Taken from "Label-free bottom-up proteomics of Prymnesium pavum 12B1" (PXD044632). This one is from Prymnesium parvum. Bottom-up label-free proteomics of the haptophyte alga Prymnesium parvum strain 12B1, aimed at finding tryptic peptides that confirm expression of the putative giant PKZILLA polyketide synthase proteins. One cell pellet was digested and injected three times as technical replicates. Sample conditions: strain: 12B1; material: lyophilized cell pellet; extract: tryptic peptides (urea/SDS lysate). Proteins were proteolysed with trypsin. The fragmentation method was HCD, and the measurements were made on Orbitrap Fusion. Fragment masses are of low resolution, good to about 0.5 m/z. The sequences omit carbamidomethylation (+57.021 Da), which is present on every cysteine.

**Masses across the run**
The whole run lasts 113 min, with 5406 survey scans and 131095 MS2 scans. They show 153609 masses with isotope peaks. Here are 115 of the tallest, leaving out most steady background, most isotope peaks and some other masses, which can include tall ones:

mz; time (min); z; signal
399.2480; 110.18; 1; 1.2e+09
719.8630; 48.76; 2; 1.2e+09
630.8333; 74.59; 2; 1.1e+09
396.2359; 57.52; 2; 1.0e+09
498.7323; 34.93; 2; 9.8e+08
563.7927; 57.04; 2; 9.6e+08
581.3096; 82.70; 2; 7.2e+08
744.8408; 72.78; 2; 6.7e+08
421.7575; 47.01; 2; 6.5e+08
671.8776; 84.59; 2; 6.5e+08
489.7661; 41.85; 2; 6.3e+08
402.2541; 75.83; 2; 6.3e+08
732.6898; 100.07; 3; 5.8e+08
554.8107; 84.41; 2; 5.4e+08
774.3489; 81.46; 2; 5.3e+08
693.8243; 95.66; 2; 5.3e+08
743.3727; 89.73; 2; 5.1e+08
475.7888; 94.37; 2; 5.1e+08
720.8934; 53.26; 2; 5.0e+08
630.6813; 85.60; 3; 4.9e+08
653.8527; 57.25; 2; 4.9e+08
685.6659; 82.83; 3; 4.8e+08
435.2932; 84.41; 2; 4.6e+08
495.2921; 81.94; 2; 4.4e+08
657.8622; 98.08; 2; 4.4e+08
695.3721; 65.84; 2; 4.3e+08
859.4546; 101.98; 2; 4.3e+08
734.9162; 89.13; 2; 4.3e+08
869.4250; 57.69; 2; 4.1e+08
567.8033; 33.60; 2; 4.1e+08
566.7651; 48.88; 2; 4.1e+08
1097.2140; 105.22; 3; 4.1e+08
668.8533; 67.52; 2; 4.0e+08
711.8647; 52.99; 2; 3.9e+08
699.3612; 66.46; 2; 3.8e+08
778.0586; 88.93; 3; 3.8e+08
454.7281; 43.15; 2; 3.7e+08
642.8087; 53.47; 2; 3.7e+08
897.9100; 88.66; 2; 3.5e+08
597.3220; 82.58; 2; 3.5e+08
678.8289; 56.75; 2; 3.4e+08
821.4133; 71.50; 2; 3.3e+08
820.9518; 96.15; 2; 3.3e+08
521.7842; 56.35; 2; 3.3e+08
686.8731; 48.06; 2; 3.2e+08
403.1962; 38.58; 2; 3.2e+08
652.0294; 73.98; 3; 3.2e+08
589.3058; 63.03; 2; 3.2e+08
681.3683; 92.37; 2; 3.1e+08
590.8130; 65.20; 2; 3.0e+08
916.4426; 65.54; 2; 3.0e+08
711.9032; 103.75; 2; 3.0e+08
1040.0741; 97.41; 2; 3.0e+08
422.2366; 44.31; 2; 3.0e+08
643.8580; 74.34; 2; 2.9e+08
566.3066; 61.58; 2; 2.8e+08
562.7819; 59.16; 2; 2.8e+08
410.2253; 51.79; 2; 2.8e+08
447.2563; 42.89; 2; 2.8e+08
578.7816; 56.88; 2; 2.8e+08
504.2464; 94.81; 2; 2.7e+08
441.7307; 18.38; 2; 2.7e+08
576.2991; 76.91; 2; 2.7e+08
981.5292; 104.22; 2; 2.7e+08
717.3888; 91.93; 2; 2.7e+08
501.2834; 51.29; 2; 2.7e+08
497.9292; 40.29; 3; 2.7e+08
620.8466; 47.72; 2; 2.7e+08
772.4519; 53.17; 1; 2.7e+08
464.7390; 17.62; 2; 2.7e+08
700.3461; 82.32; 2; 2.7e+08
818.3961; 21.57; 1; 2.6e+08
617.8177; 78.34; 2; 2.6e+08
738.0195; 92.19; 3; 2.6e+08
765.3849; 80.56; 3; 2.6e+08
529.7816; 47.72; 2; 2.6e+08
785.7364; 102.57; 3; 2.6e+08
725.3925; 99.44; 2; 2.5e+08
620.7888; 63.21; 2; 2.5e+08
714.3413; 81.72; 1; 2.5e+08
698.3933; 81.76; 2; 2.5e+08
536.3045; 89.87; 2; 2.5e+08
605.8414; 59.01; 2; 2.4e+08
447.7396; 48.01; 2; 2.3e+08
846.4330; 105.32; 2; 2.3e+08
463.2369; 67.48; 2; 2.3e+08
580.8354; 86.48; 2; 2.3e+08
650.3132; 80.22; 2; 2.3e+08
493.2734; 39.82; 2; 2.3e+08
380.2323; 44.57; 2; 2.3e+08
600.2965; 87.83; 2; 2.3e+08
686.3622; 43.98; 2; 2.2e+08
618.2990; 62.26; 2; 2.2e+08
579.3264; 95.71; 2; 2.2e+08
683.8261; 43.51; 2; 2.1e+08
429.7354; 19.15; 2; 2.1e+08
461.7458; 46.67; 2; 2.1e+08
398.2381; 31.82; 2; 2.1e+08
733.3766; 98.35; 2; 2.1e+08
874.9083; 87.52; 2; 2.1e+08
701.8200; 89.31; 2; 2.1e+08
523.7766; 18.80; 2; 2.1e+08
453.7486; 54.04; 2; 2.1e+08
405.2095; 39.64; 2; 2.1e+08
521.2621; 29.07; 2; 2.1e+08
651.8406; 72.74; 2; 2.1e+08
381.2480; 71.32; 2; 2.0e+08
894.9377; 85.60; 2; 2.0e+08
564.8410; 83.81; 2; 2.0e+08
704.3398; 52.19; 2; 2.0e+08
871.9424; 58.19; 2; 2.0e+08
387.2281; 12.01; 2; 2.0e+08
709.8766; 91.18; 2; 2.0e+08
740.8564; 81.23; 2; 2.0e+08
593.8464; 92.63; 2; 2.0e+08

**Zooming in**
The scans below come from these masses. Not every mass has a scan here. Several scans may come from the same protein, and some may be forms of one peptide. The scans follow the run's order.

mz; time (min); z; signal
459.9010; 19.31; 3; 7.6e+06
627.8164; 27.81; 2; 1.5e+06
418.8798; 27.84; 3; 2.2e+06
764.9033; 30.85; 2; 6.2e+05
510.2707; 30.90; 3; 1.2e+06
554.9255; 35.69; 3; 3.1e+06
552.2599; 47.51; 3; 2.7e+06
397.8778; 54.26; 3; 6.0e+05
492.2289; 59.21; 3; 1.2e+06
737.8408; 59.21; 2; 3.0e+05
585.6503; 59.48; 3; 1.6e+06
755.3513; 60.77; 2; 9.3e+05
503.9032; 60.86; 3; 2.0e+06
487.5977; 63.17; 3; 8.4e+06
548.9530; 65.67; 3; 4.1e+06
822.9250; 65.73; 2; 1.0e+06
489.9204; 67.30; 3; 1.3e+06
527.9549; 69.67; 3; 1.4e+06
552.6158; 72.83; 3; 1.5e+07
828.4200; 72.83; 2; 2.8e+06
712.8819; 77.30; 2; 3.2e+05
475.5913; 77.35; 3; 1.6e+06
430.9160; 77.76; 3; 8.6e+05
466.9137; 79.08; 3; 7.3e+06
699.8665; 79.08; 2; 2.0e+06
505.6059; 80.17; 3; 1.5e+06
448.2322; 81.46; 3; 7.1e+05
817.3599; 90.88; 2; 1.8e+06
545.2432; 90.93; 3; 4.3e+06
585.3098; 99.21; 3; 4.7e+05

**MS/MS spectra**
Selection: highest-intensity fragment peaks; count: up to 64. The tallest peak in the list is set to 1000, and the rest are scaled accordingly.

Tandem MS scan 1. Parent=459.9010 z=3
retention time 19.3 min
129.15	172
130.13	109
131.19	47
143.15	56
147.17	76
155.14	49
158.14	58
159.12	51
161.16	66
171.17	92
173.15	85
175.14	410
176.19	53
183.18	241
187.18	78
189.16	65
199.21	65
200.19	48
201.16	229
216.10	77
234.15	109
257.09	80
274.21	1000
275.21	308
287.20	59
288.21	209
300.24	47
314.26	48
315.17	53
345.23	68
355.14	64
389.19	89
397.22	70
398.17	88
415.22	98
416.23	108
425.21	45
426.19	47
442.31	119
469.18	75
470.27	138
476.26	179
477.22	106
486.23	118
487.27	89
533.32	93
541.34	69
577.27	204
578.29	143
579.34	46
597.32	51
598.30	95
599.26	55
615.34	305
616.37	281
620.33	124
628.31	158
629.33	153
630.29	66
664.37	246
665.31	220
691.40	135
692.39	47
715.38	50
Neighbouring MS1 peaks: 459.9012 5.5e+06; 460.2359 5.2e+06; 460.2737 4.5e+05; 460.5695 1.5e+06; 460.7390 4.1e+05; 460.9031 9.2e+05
Suggested sequence: no reliable match

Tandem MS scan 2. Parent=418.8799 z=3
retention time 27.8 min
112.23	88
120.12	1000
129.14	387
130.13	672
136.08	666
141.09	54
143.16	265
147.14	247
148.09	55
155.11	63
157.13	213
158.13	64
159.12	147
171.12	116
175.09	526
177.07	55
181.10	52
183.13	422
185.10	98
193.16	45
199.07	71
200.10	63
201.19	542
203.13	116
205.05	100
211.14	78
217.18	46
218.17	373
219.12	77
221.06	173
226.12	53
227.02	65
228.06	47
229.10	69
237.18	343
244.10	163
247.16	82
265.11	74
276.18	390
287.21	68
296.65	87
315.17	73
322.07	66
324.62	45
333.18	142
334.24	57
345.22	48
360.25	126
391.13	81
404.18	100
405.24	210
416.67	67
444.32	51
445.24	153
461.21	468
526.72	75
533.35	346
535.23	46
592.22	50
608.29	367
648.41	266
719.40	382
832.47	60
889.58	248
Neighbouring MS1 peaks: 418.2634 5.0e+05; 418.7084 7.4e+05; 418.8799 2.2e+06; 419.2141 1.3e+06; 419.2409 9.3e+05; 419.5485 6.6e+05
Suggested sequence: TTYGLADKETR
P(correct): 0.99
Not ruled out: none
From: Lysine--tRNA ligase (AB1Y20_018299, A0AB34JPL7)
Annotation: y1 175.09, y2 276.18, y3 405.24, y4 533.35, y5 648.41, y5(2+) 324.62, y6 719.40, y6(2+) 360.25, y8 889.58, y8(2+) 445.24, y9(2+) 526.72, b2 203.13, y1-H2O 157.13, b2-H2O 185.10, imm(Y) 136.08

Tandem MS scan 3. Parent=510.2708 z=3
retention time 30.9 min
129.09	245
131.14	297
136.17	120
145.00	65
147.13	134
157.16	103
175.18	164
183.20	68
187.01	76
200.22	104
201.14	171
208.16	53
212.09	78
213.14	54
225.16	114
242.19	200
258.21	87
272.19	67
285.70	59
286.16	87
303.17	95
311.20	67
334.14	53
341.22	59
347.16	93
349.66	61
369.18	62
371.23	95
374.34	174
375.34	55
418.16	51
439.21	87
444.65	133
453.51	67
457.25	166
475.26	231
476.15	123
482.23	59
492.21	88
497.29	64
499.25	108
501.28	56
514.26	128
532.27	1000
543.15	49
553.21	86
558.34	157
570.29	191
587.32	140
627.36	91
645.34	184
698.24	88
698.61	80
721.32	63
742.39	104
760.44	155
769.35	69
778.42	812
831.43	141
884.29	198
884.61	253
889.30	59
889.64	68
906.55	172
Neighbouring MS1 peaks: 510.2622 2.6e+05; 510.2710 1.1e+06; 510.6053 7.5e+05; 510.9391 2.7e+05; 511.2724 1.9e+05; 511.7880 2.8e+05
Suggested sequence: KLEQAQADIGTAQR
P(correct): 0.99
Not ruled out: none
From: AAA+ ATPase domain-containing protein (AB1Y20_008392, A0AB34ITP7)
Annotation: y1 175.18, y2 303.17, y3 374.34, y4 475.26, y5 532.27, y6 645.34, y7 760.44, y8 831.43, b2 242.19, b3 371.23, b5 570.29, b5(2+) 285.70, b6 698.24, b6(2+) 349.66, b7 769.35, y4-H2O 457.25, y5-H2O 514.26, y6-H2O 627.36, y7-H2O 742.39, b2-NH3 225.16, b4-NH3 482.23, b4 or b9(2+) 499.25, y3+i 375.34

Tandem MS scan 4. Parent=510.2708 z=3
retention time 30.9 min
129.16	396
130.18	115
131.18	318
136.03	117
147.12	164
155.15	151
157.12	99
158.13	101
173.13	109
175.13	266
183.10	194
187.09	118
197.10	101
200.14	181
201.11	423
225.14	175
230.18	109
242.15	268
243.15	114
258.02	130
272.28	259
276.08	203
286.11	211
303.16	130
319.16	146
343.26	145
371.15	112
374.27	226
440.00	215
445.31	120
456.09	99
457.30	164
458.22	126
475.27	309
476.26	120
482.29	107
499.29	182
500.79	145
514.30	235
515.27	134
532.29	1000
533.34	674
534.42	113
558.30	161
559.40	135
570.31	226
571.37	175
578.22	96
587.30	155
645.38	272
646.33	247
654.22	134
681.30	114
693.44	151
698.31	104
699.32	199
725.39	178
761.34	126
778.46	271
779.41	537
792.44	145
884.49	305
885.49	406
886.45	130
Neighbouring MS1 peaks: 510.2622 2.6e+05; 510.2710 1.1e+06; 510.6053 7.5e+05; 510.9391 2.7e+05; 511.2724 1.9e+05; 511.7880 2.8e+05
The same precursor as scan 3 and at about the same time. Shared peaks include scan 3's b5, b6, y1, y2, y3, y4, y5 and y6.
Suggested sequence: KLEQAQADIGTAQR
P(correct): 0.99
Not ruled out: none
From: AAA+ ATPase domain-containing protein (AB1Y20_008392, A0AB34ITP7)
Annotation: y1 175.13, y2 303.16, y3 374.27, y4 475.27, y5 532.29, y6 645.38, b2 242.15, b3 371.15, b5 570.31, b6 698.31, b8 884.49, b11(2+) 578.22, y1-H2O 157.12, y1-NH3 158.13, y4-H2O 457.30, y5-H2O 514.30, b2-NH3 225.14, b4-NH3 482.29, a3 343.26, b4 or b9(2+) 499.29, y4+i 476.26

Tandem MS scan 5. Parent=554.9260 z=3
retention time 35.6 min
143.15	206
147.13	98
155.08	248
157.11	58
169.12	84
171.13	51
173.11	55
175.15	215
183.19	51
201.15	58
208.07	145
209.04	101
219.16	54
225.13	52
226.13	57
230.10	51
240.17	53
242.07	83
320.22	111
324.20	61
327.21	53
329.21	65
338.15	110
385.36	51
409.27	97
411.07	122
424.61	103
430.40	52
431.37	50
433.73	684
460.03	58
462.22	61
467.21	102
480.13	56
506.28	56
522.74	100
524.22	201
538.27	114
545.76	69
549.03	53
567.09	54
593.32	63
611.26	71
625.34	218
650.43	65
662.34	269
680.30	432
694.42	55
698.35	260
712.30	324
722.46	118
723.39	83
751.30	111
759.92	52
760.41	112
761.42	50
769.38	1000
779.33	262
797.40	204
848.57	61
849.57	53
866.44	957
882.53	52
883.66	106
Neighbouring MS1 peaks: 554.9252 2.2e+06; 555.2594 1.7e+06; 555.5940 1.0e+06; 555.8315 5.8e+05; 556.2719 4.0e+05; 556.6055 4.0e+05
Suggested sequence: ISHADSSVPGSSAYER
P(correct): 0.99
Not ruled out: none
From: alpha-galactosidase (AB1Y20_004529, A0AB34IWG7)
Annotation: y1 175.15, y3 467.21, y4 538.27, y5 625.34, y6 712.30, y7 769.38, y8 866.44, y8(2+) 433.73, b2 201.15, b3 338.15, b4 409.27, b5 524.22, b6 611.26, b7 698.35, b8 797.40, y1-H2O 157.11, y6-H2O 694.42, y7-H2O 751.30, b2-H2O 183.19, b3-H2O 320.22, b5-H2O 506.28, b6-H2O 593.32, a2 173.11, b14(2+) or b7-H2O 680.30

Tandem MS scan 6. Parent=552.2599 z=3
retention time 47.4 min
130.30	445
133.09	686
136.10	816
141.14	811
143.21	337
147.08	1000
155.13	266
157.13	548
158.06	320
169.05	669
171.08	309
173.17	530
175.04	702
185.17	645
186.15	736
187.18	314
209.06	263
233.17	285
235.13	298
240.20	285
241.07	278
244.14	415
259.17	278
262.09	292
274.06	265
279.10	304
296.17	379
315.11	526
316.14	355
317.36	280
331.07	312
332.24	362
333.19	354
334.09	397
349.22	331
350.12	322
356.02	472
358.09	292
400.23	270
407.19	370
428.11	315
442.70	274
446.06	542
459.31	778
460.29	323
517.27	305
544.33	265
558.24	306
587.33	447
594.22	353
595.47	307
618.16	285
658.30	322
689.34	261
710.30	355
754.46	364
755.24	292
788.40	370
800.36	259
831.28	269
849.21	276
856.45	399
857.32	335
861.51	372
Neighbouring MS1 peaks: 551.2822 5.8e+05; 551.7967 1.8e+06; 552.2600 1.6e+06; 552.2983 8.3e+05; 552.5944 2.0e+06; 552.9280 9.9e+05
Suggested sequence: not identified

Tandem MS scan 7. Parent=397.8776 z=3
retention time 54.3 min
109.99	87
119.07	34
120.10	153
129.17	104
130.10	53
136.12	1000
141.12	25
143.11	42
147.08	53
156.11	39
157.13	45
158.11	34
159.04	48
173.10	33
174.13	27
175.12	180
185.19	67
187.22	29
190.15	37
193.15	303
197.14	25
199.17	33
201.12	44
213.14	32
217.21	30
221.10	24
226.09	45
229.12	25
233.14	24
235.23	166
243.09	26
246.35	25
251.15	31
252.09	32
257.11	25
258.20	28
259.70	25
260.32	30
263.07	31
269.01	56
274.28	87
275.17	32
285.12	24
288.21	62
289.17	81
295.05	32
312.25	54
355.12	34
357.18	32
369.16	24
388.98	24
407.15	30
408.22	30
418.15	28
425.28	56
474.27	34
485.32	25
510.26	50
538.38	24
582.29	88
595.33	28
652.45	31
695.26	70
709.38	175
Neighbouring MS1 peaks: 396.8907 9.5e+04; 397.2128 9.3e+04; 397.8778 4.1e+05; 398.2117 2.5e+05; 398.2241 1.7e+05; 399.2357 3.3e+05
Suggested sequence: YVGYGGGLIHR
P(correct): 0.90
Not ruled out: none
From: Pirin (AB1Y20_008085, A0AB34IT78)
Annotation: y1 175.12, y2 312.25, y3 425.28, y4 538.38, y5 595.33, y6 652.45, y7 709.38, b2 263.07, a2 235.23, imm(H) 109.99, imm(Y) 136.12

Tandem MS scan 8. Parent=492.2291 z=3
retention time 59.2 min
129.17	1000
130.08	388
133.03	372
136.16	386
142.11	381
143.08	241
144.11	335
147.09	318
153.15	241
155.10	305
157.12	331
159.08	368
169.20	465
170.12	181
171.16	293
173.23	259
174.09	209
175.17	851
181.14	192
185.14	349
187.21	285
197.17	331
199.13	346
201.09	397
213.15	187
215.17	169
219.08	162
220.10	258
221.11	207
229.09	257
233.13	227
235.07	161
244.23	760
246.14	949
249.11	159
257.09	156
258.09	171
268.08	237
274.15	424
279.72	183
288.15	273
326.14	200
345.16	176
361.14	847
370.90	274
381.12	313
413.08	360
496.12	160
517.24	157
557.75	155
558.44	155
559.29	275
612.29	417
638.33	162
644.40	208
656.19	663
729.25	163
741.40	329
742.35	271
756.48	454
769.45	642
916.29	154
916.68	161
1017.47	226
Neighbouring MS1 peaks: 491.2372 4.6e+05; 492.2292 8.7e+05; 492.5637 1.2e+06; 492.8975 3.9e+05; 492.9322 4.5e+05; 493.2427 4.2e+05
Suggested sequence: CLSPTFICDHPK
P(correct): 0.99
Not ruled out: none
From: Lysine--tRNA ligase (AB1Y20_018299, A0AB34JPL7)
Annotation: y1 147.09, y2 244.23, y3 381.12, y4 496.12, y5 656.19, y6 769.45, y7 916.29, y8 1017.47, y9(2+) 557.75, b2 274.15, b3 361.14, b5 559.29, y5-H2O 638.33, a1 133.03, a2 246.14, y6(3+) or b2-NH3 257.09

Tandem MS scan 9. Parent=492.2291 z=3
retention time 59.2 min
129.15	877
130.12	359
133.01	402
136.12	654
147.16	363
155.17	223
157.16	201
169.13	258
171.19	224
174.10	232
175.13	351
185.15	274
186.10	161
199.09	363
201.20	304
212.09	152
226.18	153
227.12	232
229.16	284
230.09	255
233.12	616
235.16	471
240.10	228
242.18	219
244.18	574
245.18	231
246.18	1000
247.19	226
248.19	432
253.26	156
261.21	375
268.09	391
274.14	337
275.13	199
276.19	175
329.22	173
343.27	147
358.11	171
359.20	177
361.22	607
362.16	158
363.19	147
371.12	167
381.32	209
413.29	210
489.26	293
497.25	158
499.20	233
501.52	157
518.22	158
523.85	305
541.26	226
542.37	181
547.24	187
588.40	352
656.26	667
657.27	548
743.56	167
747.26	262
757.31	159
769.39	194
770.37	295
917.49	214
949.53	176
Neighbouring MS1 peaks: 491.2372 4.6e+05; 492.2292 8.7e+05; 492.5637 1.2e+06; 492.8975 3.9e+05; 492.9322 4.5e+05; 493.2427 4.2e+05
The same precursor as scan 8 and at about the same time. Shared peaks include that scan's b2, b3, y1, y2, y3, y5 and y6.
Suggested sequence: CLSPTFICDHPK
P(correct): 0.99
Not ruled out: none
From: Lysine--tRNA ligase (AB1Y20_018299, A0AB34JPL7)
Annotation: y1 147.16, y2 244.18, y3 381.32, y5 656.26, y6 769.39, b2 274.14, b3 361.22, y1-H2O 129.15, y2-H2O 226.18, y2-NH3 227.12, b5-H2O 541.26, a1 133.01, a2 246.18, b3+i 362.16

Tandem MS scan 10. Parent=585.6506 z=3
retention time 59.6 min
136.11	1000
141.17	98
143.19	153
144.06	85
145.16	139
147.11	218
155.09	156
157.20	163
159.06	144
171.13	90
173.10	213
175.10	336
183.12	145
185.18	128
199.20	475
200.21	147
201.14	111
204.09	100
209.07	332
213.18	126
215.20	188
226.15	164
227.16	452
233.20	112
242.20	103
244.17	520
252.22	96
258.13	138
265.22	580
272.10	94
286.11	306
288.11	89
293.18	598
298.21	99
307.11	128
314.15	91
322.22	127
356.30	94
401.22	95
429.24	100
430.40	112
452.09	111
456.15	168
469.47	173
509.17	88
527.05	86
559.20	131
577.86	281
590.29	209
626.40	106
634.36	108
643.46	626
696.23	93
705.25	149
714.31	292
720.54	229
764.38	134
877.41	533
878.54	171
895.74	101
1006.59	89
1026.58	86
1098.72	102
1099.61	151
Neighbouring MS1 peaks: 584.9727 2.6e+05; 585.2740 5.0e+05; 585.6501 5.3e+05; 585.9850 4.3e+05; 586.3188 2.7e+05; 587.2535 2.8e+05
Suggested sequence: (ac)-TTAGDLGAMAQVKPKPK
P(correct): 0.99
Not ruled out: none
From: ADP,ATP carrier protein (AB1Y20_023383, A0AB34JGU7)
Annotation: y1 147.11, y2 244.17, y4 469.47, y8 895.74, y9 1026.58, y11(2+) 577.86, y12(2+) 634.36, y14(2+) 720.54, y2-H2O 226.15, b3-H2O 298.21, a3 288.11, b2-H2O or y2-NH3 227.16

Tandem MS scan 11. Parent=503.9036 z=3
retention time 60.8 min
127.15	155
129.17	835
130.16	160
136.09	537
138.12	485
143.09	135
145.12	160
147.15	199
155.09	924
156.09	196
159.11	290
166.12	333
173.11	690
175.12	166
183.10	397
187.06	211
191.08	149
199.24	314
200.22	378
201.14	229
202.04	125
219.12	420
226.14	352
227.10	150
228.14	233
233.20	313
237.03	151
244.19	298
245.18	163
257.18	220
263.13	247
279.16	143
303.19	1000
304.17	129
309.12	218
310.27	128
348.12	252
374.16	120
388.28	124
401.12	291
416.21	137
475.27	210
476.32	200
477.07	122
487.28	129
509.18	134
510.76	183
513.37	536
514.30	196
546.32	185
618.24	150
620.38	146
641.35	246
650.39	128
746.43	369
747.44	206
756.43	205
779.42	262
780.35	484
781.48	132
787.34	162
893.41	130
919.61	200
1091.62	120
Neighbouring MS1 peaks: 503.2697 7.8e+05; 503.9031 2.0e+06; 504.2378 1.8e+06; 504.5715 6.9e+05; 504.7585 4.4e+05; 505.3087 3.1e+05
Suggested sequence: EAAM(ox)ATYDKPIHF
P(correct): 0.99
Not ruled out: none
From: Dihydrolipoyl dehydrogenase (AB1Y20_007235, A0AB34ITY1)
Annotation: y1 166.12, y2 303.19, y3 416.21, y4 513.37, y4(2+) 257.18, y5 641.35, y6 756.43, y7 919.61, y8(2+) 510.76, y9 1091.62, y9(2+) 546.32, b2-H2O 183.10, b4-H2O 401.12, a2 173.11, a3 244.19, imm(Y) 136.09, y4+i 514.30

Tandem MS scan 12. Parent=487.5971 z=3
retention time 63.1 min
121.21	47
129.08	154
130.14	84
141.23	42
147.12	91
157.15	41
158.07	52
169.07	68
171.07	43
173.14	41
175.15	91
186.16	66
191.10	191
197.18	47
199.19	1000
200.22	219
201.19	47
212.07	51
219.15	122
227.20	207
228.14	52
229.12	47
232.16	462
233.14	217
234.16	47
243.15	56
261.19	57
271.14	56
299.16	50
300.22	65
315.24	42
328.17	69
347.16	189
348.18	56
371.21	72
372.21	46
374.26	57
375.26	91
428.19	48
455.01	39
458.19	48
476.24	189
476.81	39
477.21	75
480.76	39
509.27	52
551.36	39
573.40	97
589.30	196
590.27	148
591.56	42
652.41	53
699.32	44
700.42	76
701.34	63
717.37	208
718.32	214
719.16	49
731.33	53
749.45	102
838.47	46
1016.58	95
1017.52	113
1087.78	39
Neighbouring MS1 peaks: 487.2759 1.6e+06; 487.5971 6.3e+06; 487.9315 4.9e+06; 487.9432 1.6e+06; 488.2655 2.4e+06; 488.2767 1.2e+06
Suggested sequence: IESILMSLPETAR picked at isotope +1
P(correct): 0.80
Not ruled out: none
From: coproporphyrinogen oxidase (AB1Y20_003871, A0AB34J8I0), if the peptide is right
Annotation: y1 175.15, y3 347.16, y4 476.24, y5 573.40, y9 1017.52, y9(2+) 509.27, b2 243.15, y1-H2O 157.15, y1-NH3 158.07, y4-H2O 458.19

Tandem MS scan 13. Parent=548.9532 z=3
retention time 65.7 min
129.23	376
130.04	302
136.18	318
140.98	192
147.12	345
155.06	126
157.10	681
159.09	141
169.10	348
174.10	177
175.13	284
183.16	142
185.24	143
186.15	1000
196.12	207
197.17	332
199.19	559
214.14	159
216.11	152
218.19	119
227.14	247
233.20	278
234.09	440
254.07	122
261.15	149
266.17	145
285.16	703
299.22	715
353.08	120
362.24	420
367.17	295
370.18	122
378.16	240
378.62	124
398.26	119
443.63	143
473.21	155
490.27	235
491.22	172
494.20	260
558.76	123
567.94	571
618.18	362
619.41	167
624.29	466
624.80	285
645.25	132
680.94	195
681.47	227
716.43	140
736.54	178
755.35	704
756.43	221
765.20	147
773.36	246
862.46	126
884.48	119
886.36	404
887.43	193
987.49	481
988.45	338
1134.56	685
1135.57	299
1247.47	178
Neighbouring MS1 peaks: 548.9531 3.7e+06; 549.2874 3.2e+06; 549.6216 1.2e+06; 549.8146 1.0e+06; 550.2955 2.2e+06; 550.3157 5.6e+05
Suggested sequence: VGQLLFTMHQQGASK
P(correct): 0.99
Not ruled out: none
From: Peptidase C14 caspase domain-containing protein (AB1Y20_017127, A0AB34IBU0)
Annotation: y1 147.12, y2 234.09, y4 362.24, y5 490.27, y6 618.18, y7 755.35, y7(2+) 378.16, y8 886.36, y8(2+) 443.63, y9 987.49, y9(2+) 494.20, y10 1134.56, y10(2+) 567.94, y11(2+) 624.29, y12(2+) 680.94, y14(2+) 773.36, b2 157.10, b3 285.16, b4 398.26, y2-H2O 216.11, y5-NH3 473.21, y10-H2O(2+) 558.76, a2 or y1-H2O 129.23, y7+i 756.43, y8+i 887.43, y9+i 988.45, y10+i 1135.57

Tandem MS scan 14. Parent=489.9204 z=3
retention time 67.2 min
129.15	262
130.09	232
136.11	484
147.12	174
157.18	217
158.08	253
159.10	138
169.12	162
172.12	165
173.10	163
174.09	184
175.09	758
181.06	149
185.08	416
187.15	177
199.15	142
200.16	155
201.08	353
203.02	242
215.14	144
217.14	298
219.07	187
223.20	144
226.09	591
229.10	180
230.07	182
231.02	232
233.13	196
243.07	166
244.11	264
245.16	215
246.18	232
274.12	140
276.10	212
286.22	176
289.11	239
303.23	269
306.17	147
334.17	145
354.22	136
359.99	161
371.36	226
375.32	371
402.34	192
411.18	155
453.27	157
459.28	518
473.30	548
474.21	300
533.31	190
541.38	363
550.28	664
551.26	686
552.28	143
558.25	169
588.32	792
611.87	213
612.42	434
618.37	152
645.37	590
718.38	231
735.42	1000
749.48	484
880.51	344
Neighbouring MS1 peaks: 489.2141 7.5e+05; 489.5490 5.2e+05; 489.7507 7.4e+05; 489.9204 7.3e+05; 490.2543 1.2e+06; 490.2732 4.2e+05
Suggested sequence: MNGATLMHAGIPVR
P(correct): 0.99
Not ruled out: none
From: alpha-galactosidase (AB1Y20_004529, A0AB34IWG7)
Annotation: y1 175.09, y2 274.12, y3 371.36, y5 541.38, y6 612.42, y7 749.48, y7(2+) 375.32, y8 880.51, y12(2+) 611.87, b2 246.18, b3 303.23, b6 588.32, y1-H2O 157.18, y1-NH3 158.08, y3-NH3 354.22, b2-NH3 229.10

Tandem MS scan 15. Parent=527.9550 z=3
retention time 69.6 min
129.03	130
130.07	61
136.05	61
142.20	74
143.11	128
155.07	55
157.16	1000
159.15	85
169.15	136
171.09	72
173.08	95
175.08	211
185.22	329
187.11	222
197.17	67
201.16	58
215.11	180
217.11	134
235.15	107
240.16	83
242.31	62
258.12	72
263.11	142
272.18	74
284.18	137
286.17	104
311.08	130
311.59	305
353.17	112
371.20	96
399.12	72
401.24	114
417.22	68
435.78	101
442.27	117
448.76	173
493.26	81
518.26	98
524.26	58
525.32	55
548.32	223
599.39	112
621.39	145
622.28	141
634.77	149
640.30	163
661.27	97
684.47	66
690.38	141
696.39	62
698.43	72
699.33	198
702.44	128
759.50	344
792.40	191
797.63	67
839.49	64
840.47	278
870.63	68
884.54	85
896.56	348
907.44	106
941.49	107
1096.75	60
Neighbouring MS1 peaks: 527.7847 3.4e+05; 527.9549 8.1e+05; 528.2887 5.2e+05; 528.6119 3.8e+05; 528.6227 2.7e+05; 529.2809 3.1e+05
Suggested sequence: AIEATSLHGTAELLR
P(correct): 0.99
Not ruled out: none
From: PH domain-containing protein (AB1Y20_005784, A0AB34IZU9)
Annotation: y1 175.08, y3 401.24, y3(2+) 201.16, y6 702.44, y7 759.50, y8 896.56, y8(2+) 448.76, y10 1096.75, y11(2+) 599.39, y12(2+) 634.77, y13(2+) 699.33, b2 185.22, y6-H2O 684.47, a3 286.17, a2 or y1-H2O 157.16

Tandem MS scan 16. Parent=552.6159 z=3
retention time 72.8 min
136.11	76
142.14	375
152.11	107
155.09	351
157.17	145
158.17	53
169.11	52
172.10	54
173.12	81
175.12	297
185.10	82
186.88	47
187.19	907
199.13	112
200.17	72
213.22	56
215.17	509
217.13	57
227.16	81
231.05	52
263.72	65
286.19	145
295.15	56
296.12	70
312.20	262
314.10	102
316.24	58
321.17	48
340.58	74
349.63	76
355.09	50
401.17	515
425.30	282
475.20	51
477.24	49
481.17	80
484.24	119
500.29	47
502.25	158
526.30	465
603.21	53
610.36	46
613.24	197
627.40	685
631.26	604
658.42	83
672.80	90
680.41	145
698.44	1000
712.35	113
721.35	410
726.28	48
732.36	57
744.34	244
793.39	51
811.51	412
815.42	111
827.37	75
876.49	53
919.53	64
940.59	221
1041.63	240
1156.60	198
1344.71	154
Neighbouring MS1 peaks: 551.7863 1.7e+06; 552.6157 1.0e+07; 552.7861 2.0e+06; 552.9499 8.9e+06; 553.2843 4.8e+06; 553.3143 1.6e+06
Suggested sequence: ITPGMDTEIATTLHR
P(correct): 0.99
Not ruled out: none
From: Dihydrolipoyl dehydrogenase (AB1Y20_007235, A0AB34ITY1)
Annotation: y1 175.12, y3 425.30, y3(2+) 213.22, y4 526.30, y4(2+) 263.72, y5 627.40, y6 698.44, y7 811.51, y8 940.59, y9 1041.63, y10 1156.60, y13(2+) 721.35, b2 215.17, b4(2+) 185.10, b5 500.29, y2-NH3 295.15, y5-NH3 610.36, y6-H2O 680.41, y13-H2O(2+) 712.35, b8-H2O 827.37, b14-H2O(2+) 732.36, a2 187.19, y2 or b3 312.20, y12(2+) or b13(2+) 672.80, y12 or b13 1344.71

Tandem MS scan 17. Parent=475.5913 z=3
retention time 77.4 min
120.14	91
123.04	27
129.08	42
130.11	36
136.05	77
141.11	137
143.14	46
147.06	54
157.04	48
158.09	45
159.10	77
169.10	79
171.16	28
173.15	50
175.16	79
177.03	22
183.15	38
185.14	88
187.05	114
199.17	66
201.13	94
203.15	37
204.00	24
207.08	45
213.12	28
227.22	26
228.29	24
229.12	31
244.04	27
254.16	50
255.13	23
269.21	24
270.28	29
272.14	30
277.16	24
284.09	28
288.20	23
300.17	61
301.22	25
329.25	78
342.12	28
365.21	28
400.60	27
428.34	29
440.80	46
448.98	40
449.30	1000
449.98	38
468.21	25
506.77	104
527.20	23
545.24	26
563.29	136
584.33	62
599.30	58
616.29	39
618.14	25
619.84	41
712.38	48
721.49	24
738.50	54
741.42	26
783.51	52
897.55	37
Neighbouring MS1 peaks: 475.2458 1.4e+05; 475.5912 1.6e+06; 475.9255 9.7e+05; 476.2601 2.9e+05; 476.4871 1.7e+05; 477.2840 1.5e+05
Suggested sequence: ADILDPALMRPGR
P(correct): 0.98
Not ruled out: none
From: AAA+ ATPase domain-containing protein (AB1Y20_008392, A0AB34ITP7)
Annotation: y1 175.16, y3 329.25, y5 616.29, y8 897.55, y8(2+) 449.30, y9(2+) 506.77, y10(2+) 563.29, b2 187.05, b3 300.17, b2-H2O 169.10, a2 159.10, a3 272.14

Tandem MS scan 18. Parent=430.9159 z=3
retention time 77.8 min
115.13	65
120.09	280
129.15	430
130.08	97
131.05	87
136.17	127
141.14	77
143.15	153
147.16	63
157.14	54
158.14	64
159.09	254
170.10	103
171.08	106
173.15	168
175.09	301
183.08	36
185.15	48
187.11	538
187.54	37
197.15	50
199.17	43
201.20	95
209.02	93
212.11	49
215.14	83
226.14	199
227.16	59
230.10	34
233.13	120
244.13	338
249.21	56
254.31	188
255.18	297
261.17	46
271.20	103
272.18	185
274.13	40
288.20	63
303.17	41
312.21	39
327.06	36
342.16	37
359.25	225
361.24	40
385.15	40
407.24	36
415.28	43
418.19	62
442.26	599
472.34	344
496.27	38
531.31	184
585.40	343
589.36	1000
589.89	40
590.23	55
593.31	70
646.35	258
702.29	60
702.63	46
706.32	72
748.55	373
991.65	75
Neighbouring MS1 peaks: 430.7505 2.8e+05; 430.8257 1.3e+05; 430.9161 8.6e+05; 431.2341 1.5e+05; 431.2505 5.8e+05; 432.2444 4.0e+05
Suggested sequence: IGEDKYLLALR
P(correct): 0.99
Not ruled out: none
From: Methionine aminopeptidase 2 (AB1Y20_006615, A0AB34J162)
Annotation: y1 175.09, y2 288.20, y3 359.25, y4 472.34, y5 585.40, y6 748.55, y8 991.65, y8(2+) 496.27, y10(2+) 589.36, b2 171.08, b4 415.28, b6 706.32, y1-H2O 157.14, y1-NH3 158.14, y2-NH3 271.20, a2 143.15, a3 or b5(2+) 272.18, imm(Y) 136.17

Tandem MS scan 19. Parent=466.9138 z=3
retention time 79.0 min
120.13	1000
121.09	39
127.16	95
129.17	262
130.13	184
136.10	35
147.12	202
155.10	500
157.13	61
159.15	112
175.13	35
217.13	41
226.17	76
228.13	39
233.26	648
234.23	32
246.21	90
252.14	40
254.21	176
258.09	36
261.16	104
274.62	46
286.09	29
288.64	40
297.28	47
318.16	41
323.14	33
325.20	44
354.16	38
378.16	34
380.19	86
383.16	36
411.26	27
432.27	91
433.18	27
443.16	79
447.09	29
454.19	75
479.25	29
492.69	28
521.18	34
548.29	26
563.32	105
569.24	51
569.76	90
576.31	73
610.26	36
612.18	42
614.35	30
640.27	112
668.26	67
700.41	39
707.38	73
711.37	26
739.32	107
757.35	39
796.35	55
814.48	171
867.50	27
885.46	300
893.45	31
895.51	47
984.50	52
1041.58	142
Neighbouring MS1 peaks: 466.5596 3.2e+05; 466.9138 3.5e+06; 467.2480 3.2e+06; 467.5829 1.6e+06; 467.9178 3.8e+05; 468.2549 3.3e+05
Suggested sequence: IFPGVAGGHMWVK
P(correct): 0.99
Not ruled out: none
From: 2-dehydro-3-deoxy-phosphogluconate aldolase (AB1Y20_006715, A0AB34IZ31)
Annotation: y1 147.12, y2 246.21, y3 432.27, y4 563.32, y5 700.41, y6 757.35, y7 814.48, y8 885.46, y8(2+) 443.16, y9 984.50, y9(2+) 492.69, y10 1041.58, y11(2+) 569.76, y11(3+) 380.19, b2 261.16, y1-H2O 129.17, a2 233.26, imm(F) 120.13, imm(W) 159.15, y3+i 433.18

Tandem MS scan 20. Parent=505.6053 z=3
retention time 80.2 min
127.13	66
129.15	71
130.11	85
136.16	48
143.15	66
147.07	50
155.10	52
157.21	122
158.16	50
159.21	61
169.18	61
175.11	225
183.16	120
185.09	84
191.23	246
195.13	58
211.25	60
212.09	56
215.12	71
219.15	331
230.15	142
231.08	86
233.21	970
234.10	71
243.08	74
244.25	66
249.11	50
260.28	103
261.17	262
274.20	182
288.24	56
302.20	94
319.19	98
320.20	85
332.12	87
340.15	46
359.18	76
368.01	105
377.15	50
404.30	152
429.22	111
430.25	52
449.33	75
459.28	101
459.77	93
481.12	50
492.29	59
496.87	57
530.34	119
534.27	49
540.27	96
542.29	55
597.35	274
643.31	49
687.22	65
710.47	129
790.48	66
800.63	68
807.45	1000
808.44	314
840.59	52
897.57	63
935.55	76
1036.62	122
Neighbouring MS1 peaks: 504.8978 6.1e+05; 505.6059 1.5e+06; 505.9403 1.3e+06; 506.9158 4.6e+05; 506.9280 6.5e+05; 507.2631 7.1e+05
Suggested sequence: FLAFTQPLGHEVR
P(correct): 0.99
Not ruled out: none
From: Uncharacterized protein (AB1Y20_022536, A0AB34JJ51)
Annotation: y1 175.11, y2 274.20, y4 540.27, y5 597.35, y6 710.47, y7 807.45, y7(2+) 404.30, y8 935.55, y9 1036.62, b2 261.17, b3 332.12, y1-H2O 157.21, y7-NH3 790.48, b2-H2O 243.08, a2 233.21, y7+i 808.44

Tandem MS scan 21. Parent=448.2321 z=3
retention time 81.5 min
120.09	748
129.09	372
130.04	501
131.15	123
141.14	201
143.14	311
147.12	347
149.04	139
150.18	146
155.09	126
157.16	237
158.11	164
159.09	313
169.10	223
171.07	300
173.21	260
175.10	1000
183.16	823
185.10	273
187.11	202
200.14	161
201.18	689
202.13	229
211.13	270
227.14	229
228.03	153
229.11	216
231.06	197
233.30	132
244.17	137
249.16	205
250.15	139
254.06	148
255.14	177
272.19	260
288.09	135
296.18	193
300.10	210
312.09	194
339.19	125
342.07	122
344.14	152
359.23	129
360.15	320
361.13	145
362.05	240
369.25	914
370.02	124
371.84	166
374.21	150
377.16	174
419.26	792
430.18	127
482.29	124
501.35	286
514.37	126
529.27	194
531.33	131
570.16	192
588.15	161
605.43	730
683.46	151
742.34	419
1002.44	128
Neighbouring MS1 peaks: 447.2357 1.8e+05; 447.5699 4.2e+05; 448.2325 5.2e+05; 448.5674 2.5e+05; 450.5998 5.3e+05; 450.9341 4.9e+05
Suggested sequence: EVLGTTHWPFR
P(correct): 0.98
Not ruled out: none
From: CCDC81 HU domain-containing protein (AB1Y20_009737, A0AB34K587)
Annotation: y1 175.10, y3 419.26, y4 605.43, y5 742.34, y5(2+) 371.84, y8(2+) 501.35, b2 229.11, b3 342.07, y1-H2O 157.16, b2-H2O 211.13, b5-H2O 482.29, a2 201.18, imm(F) 120.09, imm(W) 159.09

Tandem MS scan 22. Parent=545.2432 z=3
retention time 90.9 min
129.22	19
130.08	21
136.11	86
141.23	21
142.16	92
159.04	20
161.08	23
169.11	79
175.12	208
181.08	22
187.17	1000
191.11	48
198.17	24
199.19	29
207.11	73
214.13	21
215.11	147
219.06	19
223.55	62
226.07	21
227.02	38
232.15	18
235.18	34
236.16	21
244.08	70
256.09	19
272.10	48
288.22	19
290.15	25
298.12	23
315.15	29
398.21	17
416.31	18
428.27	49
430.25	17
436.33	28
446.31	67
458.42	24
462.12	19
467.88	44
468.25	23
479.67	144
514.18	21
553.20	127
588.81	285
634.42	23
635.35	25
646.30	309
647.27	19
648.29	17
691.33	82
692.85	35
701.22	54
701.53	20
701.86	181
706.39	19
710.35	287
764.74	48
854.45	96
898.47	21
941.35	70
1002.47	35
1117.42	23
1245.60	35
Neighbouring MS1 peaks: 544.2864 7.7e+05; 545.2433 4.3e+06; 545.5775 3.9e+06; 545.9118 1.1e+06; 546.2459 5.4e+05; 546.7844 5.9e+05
Suggested sequence: DVQDAFSYFDRDR
P(correct): 0.99
Not ruled out: none
From: EF-hand domain-containing protein (AB1Y20_017357, A0AB34JK93)
Annotation: y1 175.12, y2 290.15, y3 446.31, y6(2+) 436.33, y7(2+) 479.67, y8(2+) 553.20, y9(2+) 588.81, y10(2+) 646.30, y11(2+) 710.35, b2 215.11, y2-H2O 272.10, y3-H2O 428.27, y5-NH3 691.33, y6-NH3 854.45, a2 187.17, a3 315.15, imm(Y) 136.11

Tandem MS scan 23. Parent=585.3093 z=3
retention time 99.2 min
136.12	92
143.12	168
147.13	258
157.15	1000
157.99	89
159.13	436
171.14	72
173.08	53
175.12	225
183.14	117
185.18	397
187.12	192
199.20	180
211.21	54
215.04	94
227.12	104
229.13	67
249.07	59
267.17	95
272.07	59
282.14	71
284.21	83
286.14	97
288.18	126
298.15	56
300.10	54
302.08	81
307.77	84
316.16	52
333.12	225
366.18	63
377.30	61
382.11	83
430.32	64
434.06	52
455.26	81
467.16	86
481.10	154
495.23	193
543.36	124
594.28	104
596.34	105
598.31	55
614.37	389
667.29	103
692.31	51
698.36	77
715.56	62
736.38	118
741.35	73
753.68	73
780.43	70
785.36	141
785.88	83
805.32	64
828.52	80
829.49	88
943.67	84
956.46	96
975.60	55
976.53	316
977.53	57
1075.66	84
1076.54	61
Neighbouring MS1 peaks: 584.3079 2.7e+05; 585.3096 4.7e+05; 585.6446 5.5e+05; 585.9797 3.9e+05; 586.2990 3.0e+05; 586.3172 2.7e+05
Suggested sequence: ALLDEHVFSQPALWK
P(correct): 0.90
Not ruled out: none
From: E3 ubiquitin-protein ligase listerin (AB1Y20_008414, A0AB34IQ74)
Annotation: y1 147.13, y2 333.12, y5 614.37, y5(2+) 307.77, y7 829.49, y8 976.53, y9 1075.66, y13(2+) 785.36, b2 185.18, b3 298.15, y2-NH3 316.16, y5-H2O 596.34, a2 157.15, imm(W) 159.13, y8+i 977.53, y9+i 1076.54

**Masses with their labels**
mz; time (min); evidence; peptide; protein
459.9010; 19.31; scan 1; unlabelled; -
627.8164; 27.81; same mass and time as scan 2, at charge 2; TTYGLADKETR; Lysine--tRNA ligase (A0AB34JPL7)
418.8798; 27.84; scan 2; TTYGLADKETR; Lysine--tRNA ligase (A0AB34JPL7)
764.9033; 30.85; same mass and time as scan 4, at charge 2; KLEQAQADIGTAQR; AAA+ ATPase domain-containing protein (A0AB34ITP7)
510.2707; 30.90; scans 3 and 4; KLEQAQADIGTAQR; AAA+ ATPase domain-containing protein (A0AB34ITP7)
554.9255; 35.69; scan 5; ISHADSSVPGSSAYER; alpha-galactosidase (A0AB34IWG7)
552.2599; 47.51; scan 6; unlabelled; -
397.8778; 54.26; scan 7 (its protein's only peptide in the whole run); YVGYGGGLIHR; Pirin (A0AB34IT78) (rests on one peptide)
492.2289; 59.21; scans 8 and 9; CLSPTFICDHPK; Lysine--tRNA ligase (A0AB34JPL7)
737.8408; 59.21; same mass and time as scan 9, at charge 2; CLSPTFICDHPK; Lysine--tRNA ligase (A0AB34JPL7)
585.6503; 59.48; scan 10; (ac)-TTAGDLGAMAQVKPKPK; ADP,ATP carrier protein (A0AB34JGU7)
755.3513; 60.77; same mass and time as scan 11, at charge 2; EAAM(ox)ATYDKPIHF; Dihydrolipoyl dehydrogenase (A0AB34ITY1)
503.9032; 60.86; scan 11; EAAM(ox)ATYDKPIHF; Dihydrolipoyl dehydrogenase (A0AB34ITY1)
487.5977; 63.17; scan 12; IESILMSLPETAR picked at isotope +1 (uncertain); coproporphyrinogen oxidase (A0AB34J8I0), if the peptide is right
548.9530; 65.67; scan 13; VGQLLFTMHQQGASK; Peptidase C14 caspase domain-containing protein (A0AB34IBU0)
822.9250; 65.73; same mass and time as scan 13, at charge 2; VGQLLFTMHQQGASK; Peptidase C14 caspase domain-containing protein (A0AB34IBU0)
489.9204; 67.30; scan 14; MNGATLMHAGIPVR; alpha-galactosidase (A0AB34IWG7)
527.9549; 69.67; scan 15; AIEATSLHGTAELLR; PH domain-containing protein (A0AB34IZU9)
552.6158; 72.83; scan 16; ITPGMDTEIATTLHR; Dihydrolipoyl dehydrogenase (A0AB34ITY1)
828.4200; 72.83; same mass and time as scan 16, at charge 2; ITPGMDTEIATTLHR; Dihydrolipoyl dehydrogenase (A0AB34ITY1)
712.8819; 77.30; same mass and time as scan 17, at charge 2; ADILDPALMRPGR; AAA+ ATPase domain-containing protein (A0AB34ITP7)
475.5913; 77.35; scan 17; ADILDPALMRPGR; AAA+ ATPase domain-containing protein (A0AB34ITP7)
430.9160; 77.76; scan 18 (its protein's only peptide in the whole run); IGEDKYLLALR; Methionine aminopeptidase 2 (A0AB34J162) (rests on one peptide)
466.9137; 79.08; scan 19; IFPGVAGGHMWVK; 2-dehydro-3-deoxy-phosphogluconate aldolase (A0AB34IZ31)
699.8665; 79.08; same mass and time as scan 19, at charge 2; IFPGVAGGHMWVK; 2-dehydro-3-deoxy-phosphogluconate aldolase (A0AB34IZ31)
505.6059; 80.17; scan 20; FLAFTQPLGHEVR; Uncharacterized protein (A0AB34JJ51)
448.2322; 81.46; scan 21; EVLGTTHWPFR; CCDC81 HU domain-containing protein (A0AB34K587)
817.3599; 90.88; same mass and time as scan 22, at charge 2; DVQDAFSYFDRDR; EF-hand domain-containing protein (A0AB34JK93)
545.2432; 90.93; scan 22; DVQDAFSYFDRDR; EF-hand domain-containing protein (A0AB34JK93)
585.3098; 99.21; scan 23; ALLDEHVFSQPALWK; E3 ubiquitin-protein ligase listerin (A0AB34IQ74)

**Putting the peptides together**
- Scans 2, 8 and 9: 2 peptides of Lysine--tRNA ligase (AB1Y20_018299, A0AB34JPL7). These scans cover residues 300-310 and 540-551 of its 661 residues.
- Scans 3, 4 and 17: 2 peptides of AAA+ ATPase domain-containing protein (AB1Y20_008392, A0AB34ITP7). These scans cover residues 199-212 and 434-446 of its 763 residues.
- Scans 5 and 14: 2 peptides of alpha-galactosidase (AB1Y20_004529, A0AB34IWG7). These scans cover residues 120-135 and 954-967 of its 989 residues.
- Scans 11 and 16: 2 peptides of Dihydrolipoyl dehydrogenase (AB1Y20_007235, A0AB34ITY1). These scans cover residues 248-262 and 495-507 of its 507 residues.